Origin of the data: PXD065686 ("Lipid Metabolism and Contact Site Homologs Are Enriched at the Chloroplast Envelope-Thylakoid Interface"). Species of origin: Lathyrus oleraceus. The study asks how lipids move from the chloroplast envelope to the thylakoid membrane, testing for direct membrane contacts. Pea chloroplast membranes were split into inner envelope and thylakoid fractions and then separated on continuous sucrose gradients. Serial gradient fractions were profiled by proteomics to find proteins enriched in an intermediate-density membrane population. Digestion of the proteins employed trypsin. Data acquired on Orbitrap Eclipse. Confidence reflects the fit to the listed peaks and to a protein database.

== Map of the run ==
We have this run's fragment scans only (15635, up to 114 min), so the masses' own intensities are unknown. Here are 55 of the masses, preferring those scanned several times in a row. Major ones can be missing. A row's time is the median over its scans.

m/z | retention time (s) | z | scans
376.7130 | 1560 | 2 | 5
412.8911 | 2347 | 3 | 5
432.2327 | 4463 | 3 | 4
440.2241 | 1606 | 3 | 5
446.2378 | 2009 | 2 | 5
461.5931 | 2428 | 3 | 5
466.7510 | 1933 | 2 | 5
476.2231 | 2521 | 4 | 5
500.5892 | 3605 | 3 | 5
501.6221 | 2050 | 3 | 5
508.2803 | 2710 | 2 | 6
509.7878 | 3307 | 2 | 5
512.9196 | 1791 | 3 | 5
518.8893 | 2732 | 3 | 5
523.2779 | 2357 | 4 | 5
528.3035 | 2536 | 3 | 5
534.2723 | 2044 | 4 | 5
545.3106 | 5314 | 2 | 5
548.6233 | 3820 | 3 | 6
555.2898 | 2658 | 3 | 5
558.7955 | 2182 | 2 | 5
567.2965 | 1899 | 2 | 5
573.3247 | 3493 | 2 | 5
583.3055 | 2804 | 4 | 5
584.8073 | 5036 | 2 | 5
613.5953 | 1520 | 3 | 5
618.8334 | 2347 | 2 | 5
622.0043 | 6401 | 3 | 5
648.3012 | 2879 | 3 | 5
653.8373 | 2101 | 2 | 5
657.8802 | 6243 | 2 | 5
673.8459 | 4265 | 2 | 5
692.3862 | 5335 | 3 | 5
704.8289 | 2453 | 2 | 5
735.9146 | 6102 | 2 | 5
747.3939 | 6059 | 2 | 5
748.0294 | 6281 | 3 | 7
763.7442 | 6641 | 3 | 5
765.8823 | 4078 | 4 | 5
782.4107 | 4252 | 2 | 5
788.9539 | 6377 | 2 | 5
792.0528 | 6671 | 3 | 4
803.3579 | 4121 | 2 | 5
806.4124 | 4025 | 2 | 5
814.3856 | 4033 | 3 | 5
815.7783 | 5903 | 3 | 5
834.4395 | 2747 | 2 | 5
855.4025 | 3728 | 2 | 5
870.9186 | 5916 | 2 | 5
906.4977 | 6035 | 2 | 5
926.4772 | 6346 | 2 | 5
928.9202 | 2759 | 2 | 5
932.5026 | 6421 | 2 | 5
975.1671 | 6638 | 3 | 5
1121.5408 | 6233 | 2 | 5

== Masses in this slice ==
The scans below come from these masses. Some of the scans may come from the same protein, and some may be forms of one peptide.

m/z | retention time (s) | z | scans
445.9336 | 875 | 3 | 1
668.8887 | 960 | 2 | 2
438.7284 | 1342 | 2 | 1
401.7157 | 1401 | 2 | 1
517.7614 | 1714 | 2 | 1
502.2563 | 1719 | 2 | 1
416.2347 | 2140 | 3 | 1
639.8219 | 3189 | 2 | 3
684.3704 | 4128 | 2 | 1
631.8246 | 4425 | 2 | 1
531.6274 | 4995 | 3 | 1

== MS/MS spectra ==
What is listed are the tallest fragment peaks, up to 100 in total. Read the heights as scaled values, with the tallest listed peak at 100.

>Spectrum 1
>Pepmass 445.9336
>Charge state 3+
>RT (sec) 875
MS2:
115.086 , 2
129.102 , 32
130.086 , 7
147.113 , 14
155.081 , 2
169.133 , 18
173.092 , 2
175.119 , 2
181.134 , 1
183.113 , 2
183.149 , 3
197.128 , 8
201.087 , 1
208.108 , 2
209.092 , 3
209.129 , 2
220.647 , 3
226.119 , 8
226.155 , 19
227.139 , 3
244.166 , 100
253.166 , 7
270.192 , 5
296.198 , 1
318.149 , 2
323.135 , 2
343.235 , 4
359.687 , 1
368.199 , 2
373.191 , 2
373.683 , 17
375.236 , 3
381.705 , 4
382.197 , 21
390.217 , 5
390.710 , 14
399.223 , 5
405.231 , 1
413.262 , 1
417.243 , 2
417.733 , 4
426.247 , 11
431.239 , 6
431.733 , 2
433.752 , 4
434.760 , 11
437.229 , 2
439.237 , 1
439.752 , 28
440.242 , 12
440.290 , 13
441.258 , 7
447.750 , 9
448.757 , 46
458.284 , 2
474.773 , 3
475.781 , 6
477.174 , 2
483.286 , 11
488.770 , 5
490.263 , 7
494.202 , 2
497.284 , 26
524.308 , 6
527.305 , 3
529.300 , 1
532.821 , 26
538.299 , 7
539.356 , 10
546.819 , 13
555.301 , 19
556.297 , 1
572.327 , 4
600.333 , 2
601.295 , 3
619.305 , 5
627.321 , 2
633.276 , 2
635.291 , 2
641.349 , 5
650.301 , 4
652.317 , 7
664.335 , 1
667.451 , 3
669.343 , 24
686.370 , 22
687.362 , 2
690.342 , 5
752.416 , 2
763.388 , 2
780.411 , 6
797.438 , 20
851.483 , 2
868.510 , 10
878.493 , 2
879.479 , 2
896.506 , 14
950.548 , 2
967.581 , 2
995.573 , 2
Candidate peptides:
1. LRGNNNKVPVPK - firm, 99%
Explained peaks: 244.166 (y2), 448.757 (b8^2), 129.102 (y1-H2O), 439.752 (b8-H2O^2), 497.284 (b9^2), 669.343 (b6), 797.438 (b7), 555.301 (b5), 226.155 (y2-H2O), 169.133 (int. VP-CO), 390.710 (b7-NH3^2), 896.506 (b8), 147.113 (y1), 440.290 (y4), 546.819 (b10^2), 440.242 (b8-NH3^2), 539.356 (y5), 868.510 (a8), 197.128 (int. VP), 253.166 (b2-NH3), 130.086 (y1-NH3), 652.317 (b6-NH3), 538.299 (b10-NH3^2), 441.258 (b4), 780.411 (b7-NH3), 641.349 (a6), 399.223 (b7^2), 488.770 (b9-NH3^2), 390.217 (b7-H2O^2), 270.192 (b2), 343.235 (y3), 227.139 (y2-NH3), 667.451 (y6), 527.305 (a5), 220.647 (y4^2), 879.479 (b8-NH3), 878.493 (b8-H2O), 296.198 (int. VPV), 413.262 (a4)

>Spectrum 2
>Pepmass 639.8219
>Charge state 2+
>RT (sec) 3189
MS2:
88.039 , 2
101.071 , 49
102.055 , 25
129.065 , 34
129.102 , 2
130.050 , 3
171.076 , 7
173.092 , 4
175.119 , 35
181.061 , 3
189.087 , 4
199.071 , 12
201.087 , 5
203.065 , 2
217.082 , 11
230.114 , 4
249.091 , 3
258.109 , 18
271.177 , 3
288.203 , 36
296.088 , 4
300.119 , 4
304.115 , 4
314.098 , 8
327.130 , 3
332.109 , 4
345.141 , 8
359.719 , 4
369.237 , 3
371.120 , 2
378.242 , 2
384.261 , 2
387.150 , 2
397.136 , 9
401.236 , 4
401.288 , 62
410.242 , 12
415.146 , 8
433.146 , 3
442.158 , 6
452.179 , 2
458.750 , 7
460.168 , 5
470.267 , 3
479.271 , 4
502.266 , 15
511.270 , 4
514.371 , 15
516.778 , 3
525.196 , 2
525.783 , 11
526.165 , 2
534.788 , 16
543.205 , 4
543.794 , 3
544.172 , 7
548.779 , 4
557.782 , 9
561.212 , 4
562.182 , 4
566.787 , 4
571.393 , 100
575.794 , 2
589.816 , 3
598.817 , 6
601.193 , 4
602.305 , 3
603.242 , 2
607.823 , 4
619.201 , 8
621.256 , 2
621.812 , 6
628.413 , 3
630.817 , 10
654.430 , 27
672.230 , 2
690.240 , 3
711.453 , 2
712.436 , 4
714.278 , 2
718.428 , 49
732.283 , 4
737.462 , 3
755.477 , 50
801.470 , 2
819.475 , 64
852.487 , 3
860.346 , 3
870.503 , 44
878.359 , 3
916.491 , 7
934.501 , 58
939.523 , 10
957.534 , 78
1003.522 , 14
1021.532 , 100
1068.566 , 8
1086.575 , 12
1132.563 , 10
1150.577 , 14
Candidate peptides:
1. GAESDTM(+15.99)GLLLR - firm, 99%
Explained peaks: 571.393 (y5), 1021.532 (y9), 957.534 (y9-CH4SO), 819.475 (y7), 401.288 (y3), 934.501 (y8), 755.477 (y7-CH4SO), 101.071 (a2), 718.428 (y6), 870.503 (y8-CH4SO), 288.203 (y2), 175.119 (y1), 129.065 (b2), 654.430 (y6-CH4SO), 102.055 (immonium E), 258.109 (b3), 514.371 (y4), 502.266 (y9-H2O^2), 1150.577 (y10), 1003.522 (y9-H2O), 1086.575 (y10-CH4SO), 410.242 (y7^2), 199.071 (int. ES-H2O), 217.082 (int. ES), 1132.563 (y10-H2O), 630.817 (p-H2O^2), 314.098 (int. ESD-H2O), 345.141 (b4), 916.491 (y8-H2O), 458.750 (y8-H2O^2), 442.158 (b5-H2O), 201.087 (int. AE), 460.168 (b5), 401.236 (y7-H2O^2), 566.787 (y10-H2O^2), 332.109 (int. ESD), 511.270 (y9^2), 607.823 (p-CH4SO^2), 189.087 (int. ES-CO), 561.212 (b6), 479.271 (y9-CH4SO^2), 173.092 (int. AE-CO), 543.205 (b6-H2O), 359.719 (y6^2), 230.114 (a3), 304.115 (int. SDT), 690.240 (b7-H2O), 543.794 (y10-CH4SO^2), 860.346 (b9-H2O), 327.130 (b4-H2O), 271.177 (y2-NH3), 878.359 (b9), 602.305 (y11-H2O^2), 249.091 (int. TM(+15.99)), 384.261 (y3-NH3), 203.065 (int. SD), 378.242 (y7-CH4SO^2), 575.794 (y10^2), 801.470 (y7-H2O), 88.039 (immonium D)

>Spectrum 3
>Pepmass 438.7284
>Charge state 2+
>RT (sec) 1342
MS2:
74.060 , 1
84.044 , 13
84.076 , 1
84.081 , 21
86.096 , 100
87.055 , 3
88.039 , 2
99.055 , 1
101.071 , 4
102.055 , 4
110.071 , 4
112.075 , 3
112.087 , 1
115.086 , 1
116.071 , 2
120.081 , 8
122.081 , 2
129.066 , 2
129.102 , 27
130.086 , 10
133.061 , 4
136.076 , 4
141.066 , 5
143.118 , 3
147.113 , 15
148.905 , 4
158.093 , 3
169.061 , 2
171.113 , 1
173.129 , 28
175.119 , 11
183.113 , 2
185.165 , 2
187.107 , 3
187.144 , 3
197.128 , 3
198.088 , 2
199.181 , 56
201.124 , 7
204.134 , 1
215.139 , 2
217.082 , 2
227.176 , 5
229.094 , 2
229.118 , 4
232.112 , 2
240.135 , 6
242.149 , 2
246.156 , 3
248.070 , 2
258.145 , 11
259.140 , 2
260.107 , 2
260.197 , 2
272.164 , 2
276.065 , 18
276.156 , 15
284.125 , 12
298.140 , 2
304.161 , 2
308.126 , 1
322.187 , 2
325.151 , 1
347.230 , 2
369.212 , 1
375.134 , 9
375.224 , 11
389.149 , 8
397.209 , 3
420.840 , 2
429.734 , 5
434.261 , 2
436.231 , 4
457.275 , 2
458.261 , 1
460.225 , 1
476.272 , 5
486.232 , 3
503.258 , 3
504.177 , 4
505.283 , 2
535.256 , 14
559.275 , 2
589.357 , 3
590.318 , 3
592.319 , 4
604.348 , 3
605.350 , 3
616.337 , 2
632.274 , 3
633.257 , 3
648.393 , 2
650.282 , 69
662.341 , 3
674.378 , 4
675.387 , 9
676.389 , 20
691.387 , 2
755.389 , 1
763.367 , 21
Candidate peptides:
1. LIDC(+57.02)VEK - firm, 99%
Explained peaks: 86.096 (immonium L/I), 650.282 (y5), 199.181 (a2), 129.102 (y1-H2O), 763.367 (y6), 84.081 (immonium K-NH3), 276.065 (int. DC(+57.02)), 147.113 (y1), 276.156 (y2), 535.256 (y4), 84.044 (immonium E-H2O), 258.145 (y2-H2O), 375.224 (y3), 130.086 (y1-NH3), 375.134 (int. DC(+57.02)V), 389.149 (int. IDC(+57.02)), 201.124 (int. ID-CO), 227.176 (b2), 504.177 (int. DC(+57.02)VE), 229.118 (int. ID), 102.055 (immonium E), 632.274 (y5-H2O), 633.257 (y5-NH3), 248.070 (int. DC(+57.02)-CO), 88.039 (immonium D), 232.112 (int. C(+57.02)V-CO), 260.107 (int. C(+57.02)V)

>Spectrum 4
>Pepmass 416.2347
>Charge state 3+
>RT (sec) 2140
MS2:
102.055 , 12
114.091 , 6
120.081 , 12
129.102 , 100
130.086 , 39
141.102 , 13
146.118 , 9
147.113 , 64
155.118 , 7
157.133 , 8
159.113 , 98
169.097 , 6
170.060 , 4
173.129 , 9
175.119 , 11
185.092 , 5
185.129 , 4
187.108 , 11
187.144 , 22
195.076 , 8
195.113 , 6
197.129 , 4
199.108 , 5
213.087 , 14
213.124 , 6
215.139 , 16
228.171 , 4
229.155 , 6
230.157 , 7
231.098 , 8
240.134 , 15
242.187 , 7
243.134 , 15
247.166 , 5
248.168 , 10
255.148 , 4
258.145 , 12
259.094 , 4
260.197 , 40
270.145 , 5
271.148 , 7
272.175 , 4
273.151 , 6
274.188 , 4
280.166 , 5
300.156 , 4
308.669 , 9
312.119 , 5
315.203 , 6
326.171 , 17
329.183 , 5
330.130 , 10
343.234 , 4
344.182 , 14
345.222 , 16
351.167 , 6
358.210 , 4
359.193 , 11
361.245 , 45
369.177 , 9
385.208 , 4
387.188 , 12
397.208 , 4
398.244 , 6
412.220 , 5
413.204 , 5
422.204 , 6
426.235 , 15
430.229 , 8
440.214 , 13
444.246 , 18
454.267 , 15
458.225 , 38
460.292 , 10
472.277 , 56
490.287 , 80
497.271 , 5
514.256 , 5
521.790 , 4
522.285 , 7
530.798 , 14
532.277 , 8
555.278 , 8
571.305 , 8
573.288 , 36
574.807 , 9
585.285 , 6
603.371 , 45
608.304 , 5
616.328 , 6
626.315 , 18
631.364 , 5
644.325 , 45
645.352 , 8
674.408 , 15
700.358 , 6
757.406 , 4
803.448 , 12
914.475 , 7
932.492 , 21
Candidate peptides:
1. SVKEEALETLK - firm, 99%
Explained peaks: 129.102 (y1-H2O), 159.113 (a2), 490.287 (y4), 147.113 (y1), 472.277 (y4-H2O), 361.245 (y3), 603.371 (y5), 644.325 (b6), 260.197 (y2), 130.086 (y1-NH3), 458.225 (int. KEEA), 573.288 (b5), 187.144 (int. TL-CO), 932.492 (y8), 626.315 (b6-H2O), 444.246 (b4), 326.171 (int. LET-H2O), 215.139 (int. TL), 674.408 (y6), 426.235 (b4-H2O), 240.134 (int. KE-H2O), 243.134 (int. LE), 213.087 (int. ET-H2O), 530.798 (y9^2), 344.182 (int. LET), 102.055 (immonium E), 258.145 (int. KE), 803.448 (y7), 387.188 (int. KEE), 187.108 (b2), 330.130 (int. EEA), 369.177 (int. KEE-H2O), 157.133 (int. AL-CO), 231.098 (int. ET), 555.278 (b5-H2O), 522.285 (y9-NH3^2), 914.475 (y8-H2O), 242.187 (y2-H2O), 616.328 (a6), 169.097 (b2-H2O), 315.203 (b3), 312.119 (int. EEA-H2O), 259.094 (int. EE), 521.790 (y9-H2O^2), 185.129 (int. AL), 757.406 (b7), 228.171 (int. VK), 343.234 (y3-H2O), 197.129 (int. TL-H2O)

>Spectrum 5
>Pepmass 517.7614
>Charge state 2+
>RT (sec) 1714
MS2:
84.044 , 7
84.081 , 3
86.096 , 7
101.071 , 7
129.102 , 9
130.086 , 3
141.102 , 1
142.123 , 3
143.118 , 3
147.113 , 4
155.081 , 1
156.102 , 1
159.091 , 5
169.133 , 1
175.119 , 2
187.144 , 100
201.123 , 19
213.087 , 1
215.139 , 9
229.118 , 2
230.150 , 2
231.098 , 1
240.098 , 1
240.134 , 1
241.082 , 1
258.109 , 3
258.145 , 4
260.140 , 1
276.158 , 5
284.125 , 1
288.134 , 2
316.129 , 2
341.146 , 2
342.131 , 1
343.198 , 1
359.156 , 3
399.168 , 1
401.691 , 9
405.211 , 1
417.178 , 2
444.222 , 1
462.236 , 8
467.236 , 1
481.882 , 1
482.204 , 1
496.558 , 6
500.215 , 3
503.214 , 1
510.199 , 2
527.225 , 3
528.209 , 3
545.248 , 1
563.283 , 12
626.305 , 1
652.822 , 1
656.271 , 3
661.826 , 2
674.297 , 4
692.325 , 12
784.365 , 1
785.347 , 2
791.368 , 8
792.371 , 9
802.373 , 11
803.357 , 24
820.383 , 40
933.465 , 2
Candidate peptides:
1. TIQETWEK - firm, 99%
Explained peaks: 187.144 (a2), 820.383 (y6), 803.357 (y6-NH3), 692.325 (y5), 563.283 (y4), 802.373 (y6-H2O), 401.691 (y6-H2O^2), 129.102 (y1-H2O), 215.139 (b2), 462.236 (y3), 86.096 (immonium L/I), 101.071 (immonium Q), 84.044 (immonium E-H2O), 276.158 (y2), 159.091 (immonium W), 258.145 (y2-H2O), 147.113 (y1), 84.081 (immonium K-NH3), 258.109 (int. QE), 359.156 (int. QET), 130.086 (y1-NH3), 288.134 (int. TW), 341.146 (int. QET-H2O), 316.129 (int. WE), 417.178 (int. ETW), 933.465 (y7), 343.198 (b3), 399.168 (int. ETW-H2O), 213.087 (int. ET-H2O), 260.140 (int. TW-CO), 467.236 (y7^2), 240.098 (int. QE-H2O), 231.098 (int. ET), 444.222 (y3-H2O)

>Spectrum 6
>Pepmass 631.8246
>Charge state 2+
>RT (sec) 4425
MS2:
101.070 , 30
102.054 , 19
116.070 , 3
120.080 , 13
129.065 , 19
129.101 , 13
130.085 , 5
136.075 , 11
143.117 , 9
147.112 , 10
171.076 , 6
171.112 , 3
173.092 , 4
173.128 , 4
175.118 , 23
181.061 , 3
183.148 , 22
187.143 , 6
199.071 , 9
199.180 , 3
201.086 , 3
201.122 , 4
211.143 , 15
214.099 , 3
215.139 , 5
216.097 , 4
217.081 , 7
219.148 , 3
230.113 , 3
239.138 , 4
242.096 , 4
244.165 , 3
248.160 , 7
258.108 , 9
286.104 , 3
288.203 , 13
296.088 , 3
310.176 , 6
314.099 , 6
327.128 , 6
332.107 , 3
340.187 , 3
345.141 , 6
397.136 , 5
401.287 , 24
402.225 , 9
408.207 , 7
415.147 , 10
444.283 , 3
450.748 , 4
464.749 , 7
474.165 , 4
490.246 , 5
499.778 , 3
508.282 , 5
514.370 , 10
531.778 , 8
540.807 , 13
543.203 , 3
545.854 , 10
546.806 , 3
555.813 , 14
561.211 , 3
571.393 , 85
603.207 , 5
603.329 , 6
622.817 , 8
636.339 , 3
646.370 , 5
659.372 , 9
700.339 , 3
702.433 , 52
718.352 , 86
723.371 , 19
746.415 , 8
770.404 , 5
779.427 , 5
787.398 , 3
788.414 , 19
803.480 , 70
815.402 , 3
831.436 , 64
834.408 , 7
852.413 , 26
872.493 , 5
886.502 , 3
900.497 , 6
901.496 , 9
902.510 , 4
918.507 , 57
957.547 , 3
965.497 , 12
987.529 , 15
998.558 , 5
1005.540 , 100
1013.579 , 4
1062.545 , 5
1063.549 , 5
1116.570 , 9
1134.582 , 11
Relative to scan 2, this peptide measures about 15.99 Da lighter. Recurring here: scan 2's b3, b4, b6, y1, y2, y3, y4 and y5. Shifted by that mass: that scan's y6 to 702.433, y7 to 803.480, y8 to 918.507, y9 to 1005.540, y10 to 1134.582.
Candidate peptides:
1. GAESDTMGLLLR - firm, 99%
Explained peaks: 1005.540 (y9), 571.393 (y5), 803.480 (y7), 918.507 (y8), 702.433 (y6), 101.070 (a2), 401.287 (y3), 175.118 (y1), 129.065 (b2), 102.054 (immonium E), 987.529 (y9-H2O), 288.203 (y2), 1134.582 (y10), 514.370 (y4), 143.117 (int. GL-CO), 258.108 (b3), 1116.570 (y10-H2O), 199.071 (int. ES-H2O), 622.817 (p-H2O^2), 217.081 (int. ES), 327.128 (b4-H2O), 900.497 (y8-H2O), 314.099 (int. ESD-H2O), 345.141 (b4), 173.092 (int. AE-CO), 450.748 (y8-H2O^2), 561.211 (b6), 230.113 (a3), 171.112 (int. GL), 543.203 (b6-H2O), 201.086 (int. AE), 332.107 (int. ESD)

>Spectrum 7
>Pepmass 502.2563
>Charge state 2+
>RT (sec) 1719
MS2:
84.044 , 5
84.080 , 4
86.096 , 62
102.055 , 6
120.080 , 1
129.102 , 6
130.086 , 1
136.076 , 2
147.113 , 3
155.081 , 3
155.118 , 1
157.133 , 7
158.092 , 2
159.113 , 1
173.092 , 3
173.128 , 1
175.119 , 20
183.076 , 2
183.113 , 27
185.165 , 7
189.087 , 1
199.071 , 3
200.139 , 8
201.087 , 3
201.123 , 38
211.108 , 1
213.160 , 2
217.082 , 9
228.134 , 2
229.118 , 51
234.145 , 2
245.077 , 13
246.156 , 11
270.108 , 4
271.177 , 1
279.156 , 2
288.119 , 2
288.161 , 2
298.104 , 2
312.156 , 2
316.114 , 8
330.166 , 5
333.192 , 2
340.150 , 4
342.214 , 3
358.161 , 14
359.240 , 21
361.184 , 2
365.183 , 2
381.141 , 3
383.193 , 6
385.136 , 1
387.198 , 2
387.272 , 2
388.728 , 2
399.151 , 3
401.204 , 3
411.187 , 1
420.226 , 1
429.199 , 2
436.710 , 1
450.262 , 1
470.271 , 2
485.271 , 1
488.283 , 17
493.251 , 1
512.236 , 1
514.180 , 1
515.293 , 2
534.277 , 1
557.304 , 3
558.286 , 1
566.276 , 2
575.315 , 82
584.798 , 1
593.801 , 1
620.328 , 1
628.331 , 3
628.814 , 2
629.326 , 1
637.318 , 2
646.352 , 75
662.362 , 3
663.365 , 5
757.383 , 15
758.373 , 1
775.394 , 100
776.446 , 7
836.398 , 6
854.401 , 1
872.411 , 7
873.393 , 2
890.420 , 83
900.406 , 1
Candidate peptides:
1. VEESLAEAR - fair, 80%
2. VEESALEAR - speculative, 5%
The order of two neighbouring residues is in doubt.
Explained peaks under the best match: 775.394 (y7), 646.352 (y6), 86.096 (immonium L/I), 229.118 (b2), 201.123 (a2), 175.119 (y1), 757.383 (y7-H2O), 358.161 (b3), 246.156 (y2), 217.082 (int. ES), 102.055 (immonium E), 330.166 (a3), 84.044 (immonium E-H2O), 340.150 (b3-H2O), 201.087 (int. AE), 173.092 (int. AE-CO), 401.204 (int. ESLA), 199.071 (int. ES-H2O), 183.076 (int. AE-H2O), 158.092 (y1-NH3), 189.087 (int. ES-CO), 758.373 (y7-NH3), 211.108 (b2-H2O), 493.251 (p-H2O^2)

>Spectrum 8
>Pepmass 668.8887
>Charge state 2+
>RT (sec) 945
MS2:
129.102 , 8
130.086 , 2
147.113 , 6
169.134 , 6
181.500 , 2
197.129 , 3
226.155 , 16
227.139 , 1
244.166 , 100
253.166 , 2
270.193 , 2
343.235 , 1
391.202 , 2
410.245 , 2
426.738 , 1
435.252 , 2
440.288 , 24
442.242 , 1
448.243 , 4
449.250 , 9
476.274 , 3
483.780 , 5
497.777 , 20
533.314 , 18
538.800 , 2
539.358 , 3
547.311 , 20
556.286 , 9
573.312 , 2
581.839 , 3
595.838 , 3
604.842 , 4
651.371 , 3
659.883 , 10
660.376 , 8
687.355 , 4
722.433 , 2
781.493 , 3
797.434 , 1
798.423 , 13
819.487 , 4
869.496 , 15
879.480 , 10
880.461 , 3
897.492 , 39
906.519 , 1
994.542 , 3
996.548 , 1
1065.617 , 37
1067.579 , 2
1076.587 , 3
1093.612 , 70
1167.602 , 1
Against scan 1, this peptide measures about 0.98 Da heavier. Recurring here: that scan's b2, y1, y2, y3, y4 and y5. Moved by the same mass, divided by the ion's charge: that scan's b4 to 442.242, b5 to 556.286, b7 to 798.423, b8 to 897.492, b8^2 to 449.250.
Candidate peptides:
1. LRGN(+0.98)NNKVPVPK - fair, 70%
2. LRGNN(+0.98)NKVPVPK - speculative, 20%
Same sequence; the site is what is uncertain.
Explained peaks under the best match: 244.166 (y2), 1093.612 (b10), 897.492 (b8), 1065.617 (a10), 440.288 (y4), 547.311 (b10^2), 497.777 (b9^2), 226.155 (y2-H2O), 869.496 (a8), 798.423 (b7), 659.883 (p-H2O^2), 879.480 (b8-H2O), 556.286 (b5), 449.250 (b8^2), 129.102 (y1-H2O), 660.376 (p-NH3^2), 169.134 (int. VP-CO), 147.113 (y1), 994.542 (b9), 197.129 (int. VP), 539.358 (y5), 595.838 (b11^2), 1076.587 (b10-NH3), 781.493 (y7), 880.461 (b8-NH3), 253.166 (b2-NH3), 538.800 (b10-NH3^2), 1067.579 (y10), 391.202 (b7-NH3^2), 270.193 (b2), 130.086 (y1-NH3), 442.242 (b4), 343.235 (y3), 227.139 (y2-NH3)

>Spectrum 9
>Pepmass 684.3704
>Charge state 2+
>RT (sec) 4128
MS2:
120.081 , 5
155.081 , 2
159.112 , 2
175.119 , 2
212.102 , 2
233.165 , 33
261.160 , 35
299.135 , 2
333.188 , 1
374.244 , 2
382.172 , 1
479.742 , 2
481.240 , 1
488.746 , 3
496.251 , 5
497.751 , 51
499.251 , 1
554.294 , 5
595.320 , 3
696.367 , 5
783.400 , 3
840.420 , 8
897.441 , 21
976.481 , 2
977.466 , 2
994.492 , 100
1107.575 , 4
Candidate peptides:
1. LFIPGGSTVYSAR - firm, 99%
Explained peaks: 994.492 (y10), 497.751 (y10^2), 261.160 (b2), 233.165 (a2), 897.441 (y9), 840.420 (y8), 496.251 (y4), 554.294 (y11^2), 120.081 (immonium F), 696.367 (y6), 1107.575 (y11), 595.320 (y5), 488.746 (y10-H2O^2), 783.400 (y7), 976.481 (y10-H2O), 155.081 (int. PG), 977.466 (y10-NH3), 175.119 (y1), 212.102 (int. PGG), 299.135 (int. PGGS), 374.244 (b3), 333.188 (y3), 499.251 (int. PGGSTV)

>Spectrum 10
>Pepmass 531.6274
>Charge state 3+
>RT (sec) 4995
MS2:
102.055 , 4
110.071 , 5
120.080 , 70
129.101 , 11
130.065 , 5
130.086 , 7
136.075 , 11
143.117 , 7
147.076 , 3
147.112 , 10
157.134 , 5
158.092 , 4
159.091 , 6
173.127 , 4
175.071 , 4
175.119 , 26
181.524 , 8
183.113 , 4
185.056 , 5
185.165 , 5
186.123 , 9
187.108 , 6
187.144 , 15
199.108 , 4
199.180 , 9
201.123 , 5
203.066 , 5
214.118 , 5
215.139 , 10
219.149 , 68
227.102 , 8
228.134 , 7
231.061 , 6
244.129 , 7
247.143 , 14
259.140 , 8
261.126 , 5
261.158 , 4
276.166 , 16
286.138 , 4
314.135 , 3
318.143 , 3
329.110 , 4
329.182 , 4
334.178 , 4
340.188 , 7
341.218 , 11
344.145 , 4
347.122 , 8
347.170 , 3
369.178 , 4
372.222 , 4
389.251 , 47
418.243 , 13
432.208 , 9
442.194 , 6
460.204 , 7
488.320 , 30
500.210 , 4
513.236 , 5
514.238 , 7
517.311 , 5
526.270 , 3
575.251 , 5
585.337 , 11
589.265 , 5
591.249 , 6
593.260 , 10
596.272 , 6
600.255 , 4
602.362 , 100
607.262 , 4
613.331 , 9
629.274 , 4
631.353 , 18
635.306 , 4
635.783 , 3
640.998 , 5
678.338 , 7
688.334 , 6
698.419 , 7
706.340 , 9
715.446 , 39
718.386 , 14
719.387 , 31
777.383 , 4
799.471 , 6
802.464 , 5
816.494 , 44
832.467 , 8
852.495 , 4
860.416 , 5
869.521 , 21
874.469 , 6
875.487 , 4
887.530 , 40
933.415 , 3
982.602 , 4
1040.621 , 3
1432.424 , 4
Candidate peptides:
1. FVSSDGLATLNVITR - firm, 99%
Explained peaks: 602.362 (y5), 120.080 (immonium F), 219.149 (a2), 389.251 (y3), 816.494 (y7), 887.530 (y8), 715.446 (y6), 488.320 (y4), 175.119 (y1), 869.521 (y8-H2O), 276.166 (y2), 187.144 (int. TL-CO), 247.143 (b2), 585.337 (y5-NH3), 593.260 (b6), 215.139 (int. TL), 186.123 (y3-H2O^2), 706.340 (b7), 347.122 (int. SSDG), 259.140 (y2-NH3), 228.134 (int. LN), 698.419 (y6-NH3), 799.471 (y7-NH3), 187.108 (int. VS), 688.334 (b7-H2O), 860.416 (b9-H2O), 575.251 (b6-H2O), 214.118 (int. NV), 203.066 (int. SD), 185.056 (int. SD-H2O), 286.138 (int. DGL), 777.383 (b8), 982.602 (y9-H2O), 372.222 (y3-NH3), 158.092 (y1-NH3), 175.071 (int. SS), 334.178 (b3), 329.182 (int. TLN), 147.076 (int. SS-CO)

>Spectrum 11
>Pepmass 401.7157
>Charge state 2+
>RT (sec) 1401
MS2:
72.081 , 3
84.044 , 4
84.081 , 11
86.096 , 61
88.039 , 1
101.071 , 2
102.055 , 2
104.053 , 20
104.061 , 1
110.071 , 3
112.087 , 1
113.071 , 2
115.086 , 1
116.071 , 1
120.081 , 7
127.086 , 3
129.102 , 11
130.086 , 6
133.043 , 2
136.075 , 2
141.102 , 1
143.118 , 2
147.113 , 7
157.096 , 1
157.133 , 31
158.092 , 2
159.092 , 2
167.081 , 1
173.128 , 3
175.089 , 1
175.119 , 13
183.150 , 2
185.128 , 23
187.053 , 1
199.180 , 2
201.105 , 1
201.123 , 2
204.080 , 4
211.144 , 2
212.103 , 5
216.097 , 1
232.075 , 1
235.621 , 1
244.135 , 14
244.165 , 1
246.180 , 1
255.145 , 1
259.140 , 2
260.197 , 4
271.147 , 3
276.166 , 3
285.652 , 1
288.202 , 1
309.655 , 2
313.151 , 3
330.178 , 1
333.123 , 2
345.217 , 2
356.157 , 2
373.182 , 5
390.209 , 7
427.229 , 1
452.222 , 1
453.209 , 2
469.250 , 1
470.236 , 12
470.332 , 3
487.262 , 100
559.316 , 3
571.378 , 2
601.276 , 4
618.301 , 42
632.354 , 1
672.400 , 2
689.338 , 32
Candidate peptides:
1. LAMPNTR - firm, 99%
Explained peaks: 487.262 (y4), 86.096 (immonium L/I), 618.301 (y5), 689.338 (y6), 157.133 (a2), 185.128 (b2), 104.053 (immonium M), 244.135 (y4^2), 175.119 (y1), 470.236 (y4-NH3), 390.209 (y3), 212.103 (int. PN), 373.182 (y3-NH3), 601.276 (y5-NH3), 276.166 (y2), 313.151 (int. PNT), 259.140 (y2-NH3), 158.092 (y1-NH3), 309.655 (y5^2), 216.097 (int. NT), 469.250 (y4-H2O), 112.087 (immonium R-NH3), 235.621 (y4-NH3^2)

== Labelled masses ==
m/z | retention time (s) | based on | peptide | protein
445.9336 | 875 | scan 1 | LRGNNNKVPVPK | Uncharacterized protein (A0A9D5B7S8)
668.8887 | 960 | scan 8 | LRGN(+0.98)NNKVPVPK (site uncertain) | Uncharacterized protein (A0A9D5B7S8)
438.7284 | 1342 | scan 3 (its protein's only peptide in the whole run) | LIDC(+57.02)VEK | Pentatricopeptide repeat-containing protein (A0A9D5AJM8) (rests on one peptide)
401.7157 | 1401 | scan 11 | LAMPNTR | ATP-dependent Clp protease proteolytic subunit (A0A9D4YKP0)
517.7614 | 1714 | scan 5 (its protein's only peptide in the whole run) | TIQETWEK | Cyanobacterial aminoacyl-tRNA synthetase CAAD domain-containing protein (A0A9D4XS07) (rests on one peptide)
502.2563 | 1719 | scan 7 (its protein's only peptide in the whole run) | VEESLAEAR (uncertain) | Exostosin GT47 domain-containing protein (A0A9D4X989), if the peptide is right (rests on one peptide)
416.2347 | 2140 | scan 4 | SVKEEALETLK | Transmembrane protein (A0A9D4WZ66)
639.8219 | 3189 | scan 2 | GAESDTM(+15.99)GLLLR | ATP-dependent Clp protease proteolytic subunit (A0A9D4YKP0)
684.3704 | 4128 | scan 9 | LFIPGGSTVYSAR | Uncharacterized protein (A0A9D5AAH8)
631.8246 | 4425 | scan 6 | GAESDTMGLLLR | ATP-dependent Clp protease proteolytic subunit (A0A9D4YKP0)
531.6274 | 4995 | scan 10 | FVSSDGLATLNVITR | Uncharacterized protein (A0A9D5AAH8)

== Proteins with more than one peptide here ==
- Scans 2, 6 and 11: 2 peptides of ATP-dependent Clp protease proteolytic subunit (KIW84_024125, A0A9D4YKP0). These scans cover residues 84-95 and 182-188 of its 297 residues.
- Scans 9 and 10: 2 peptides of Uncharacterized protein (KIW84_064018, A0A9D5AAH8). These scans cover residues 129-143 and 170-182 of its 247 residues.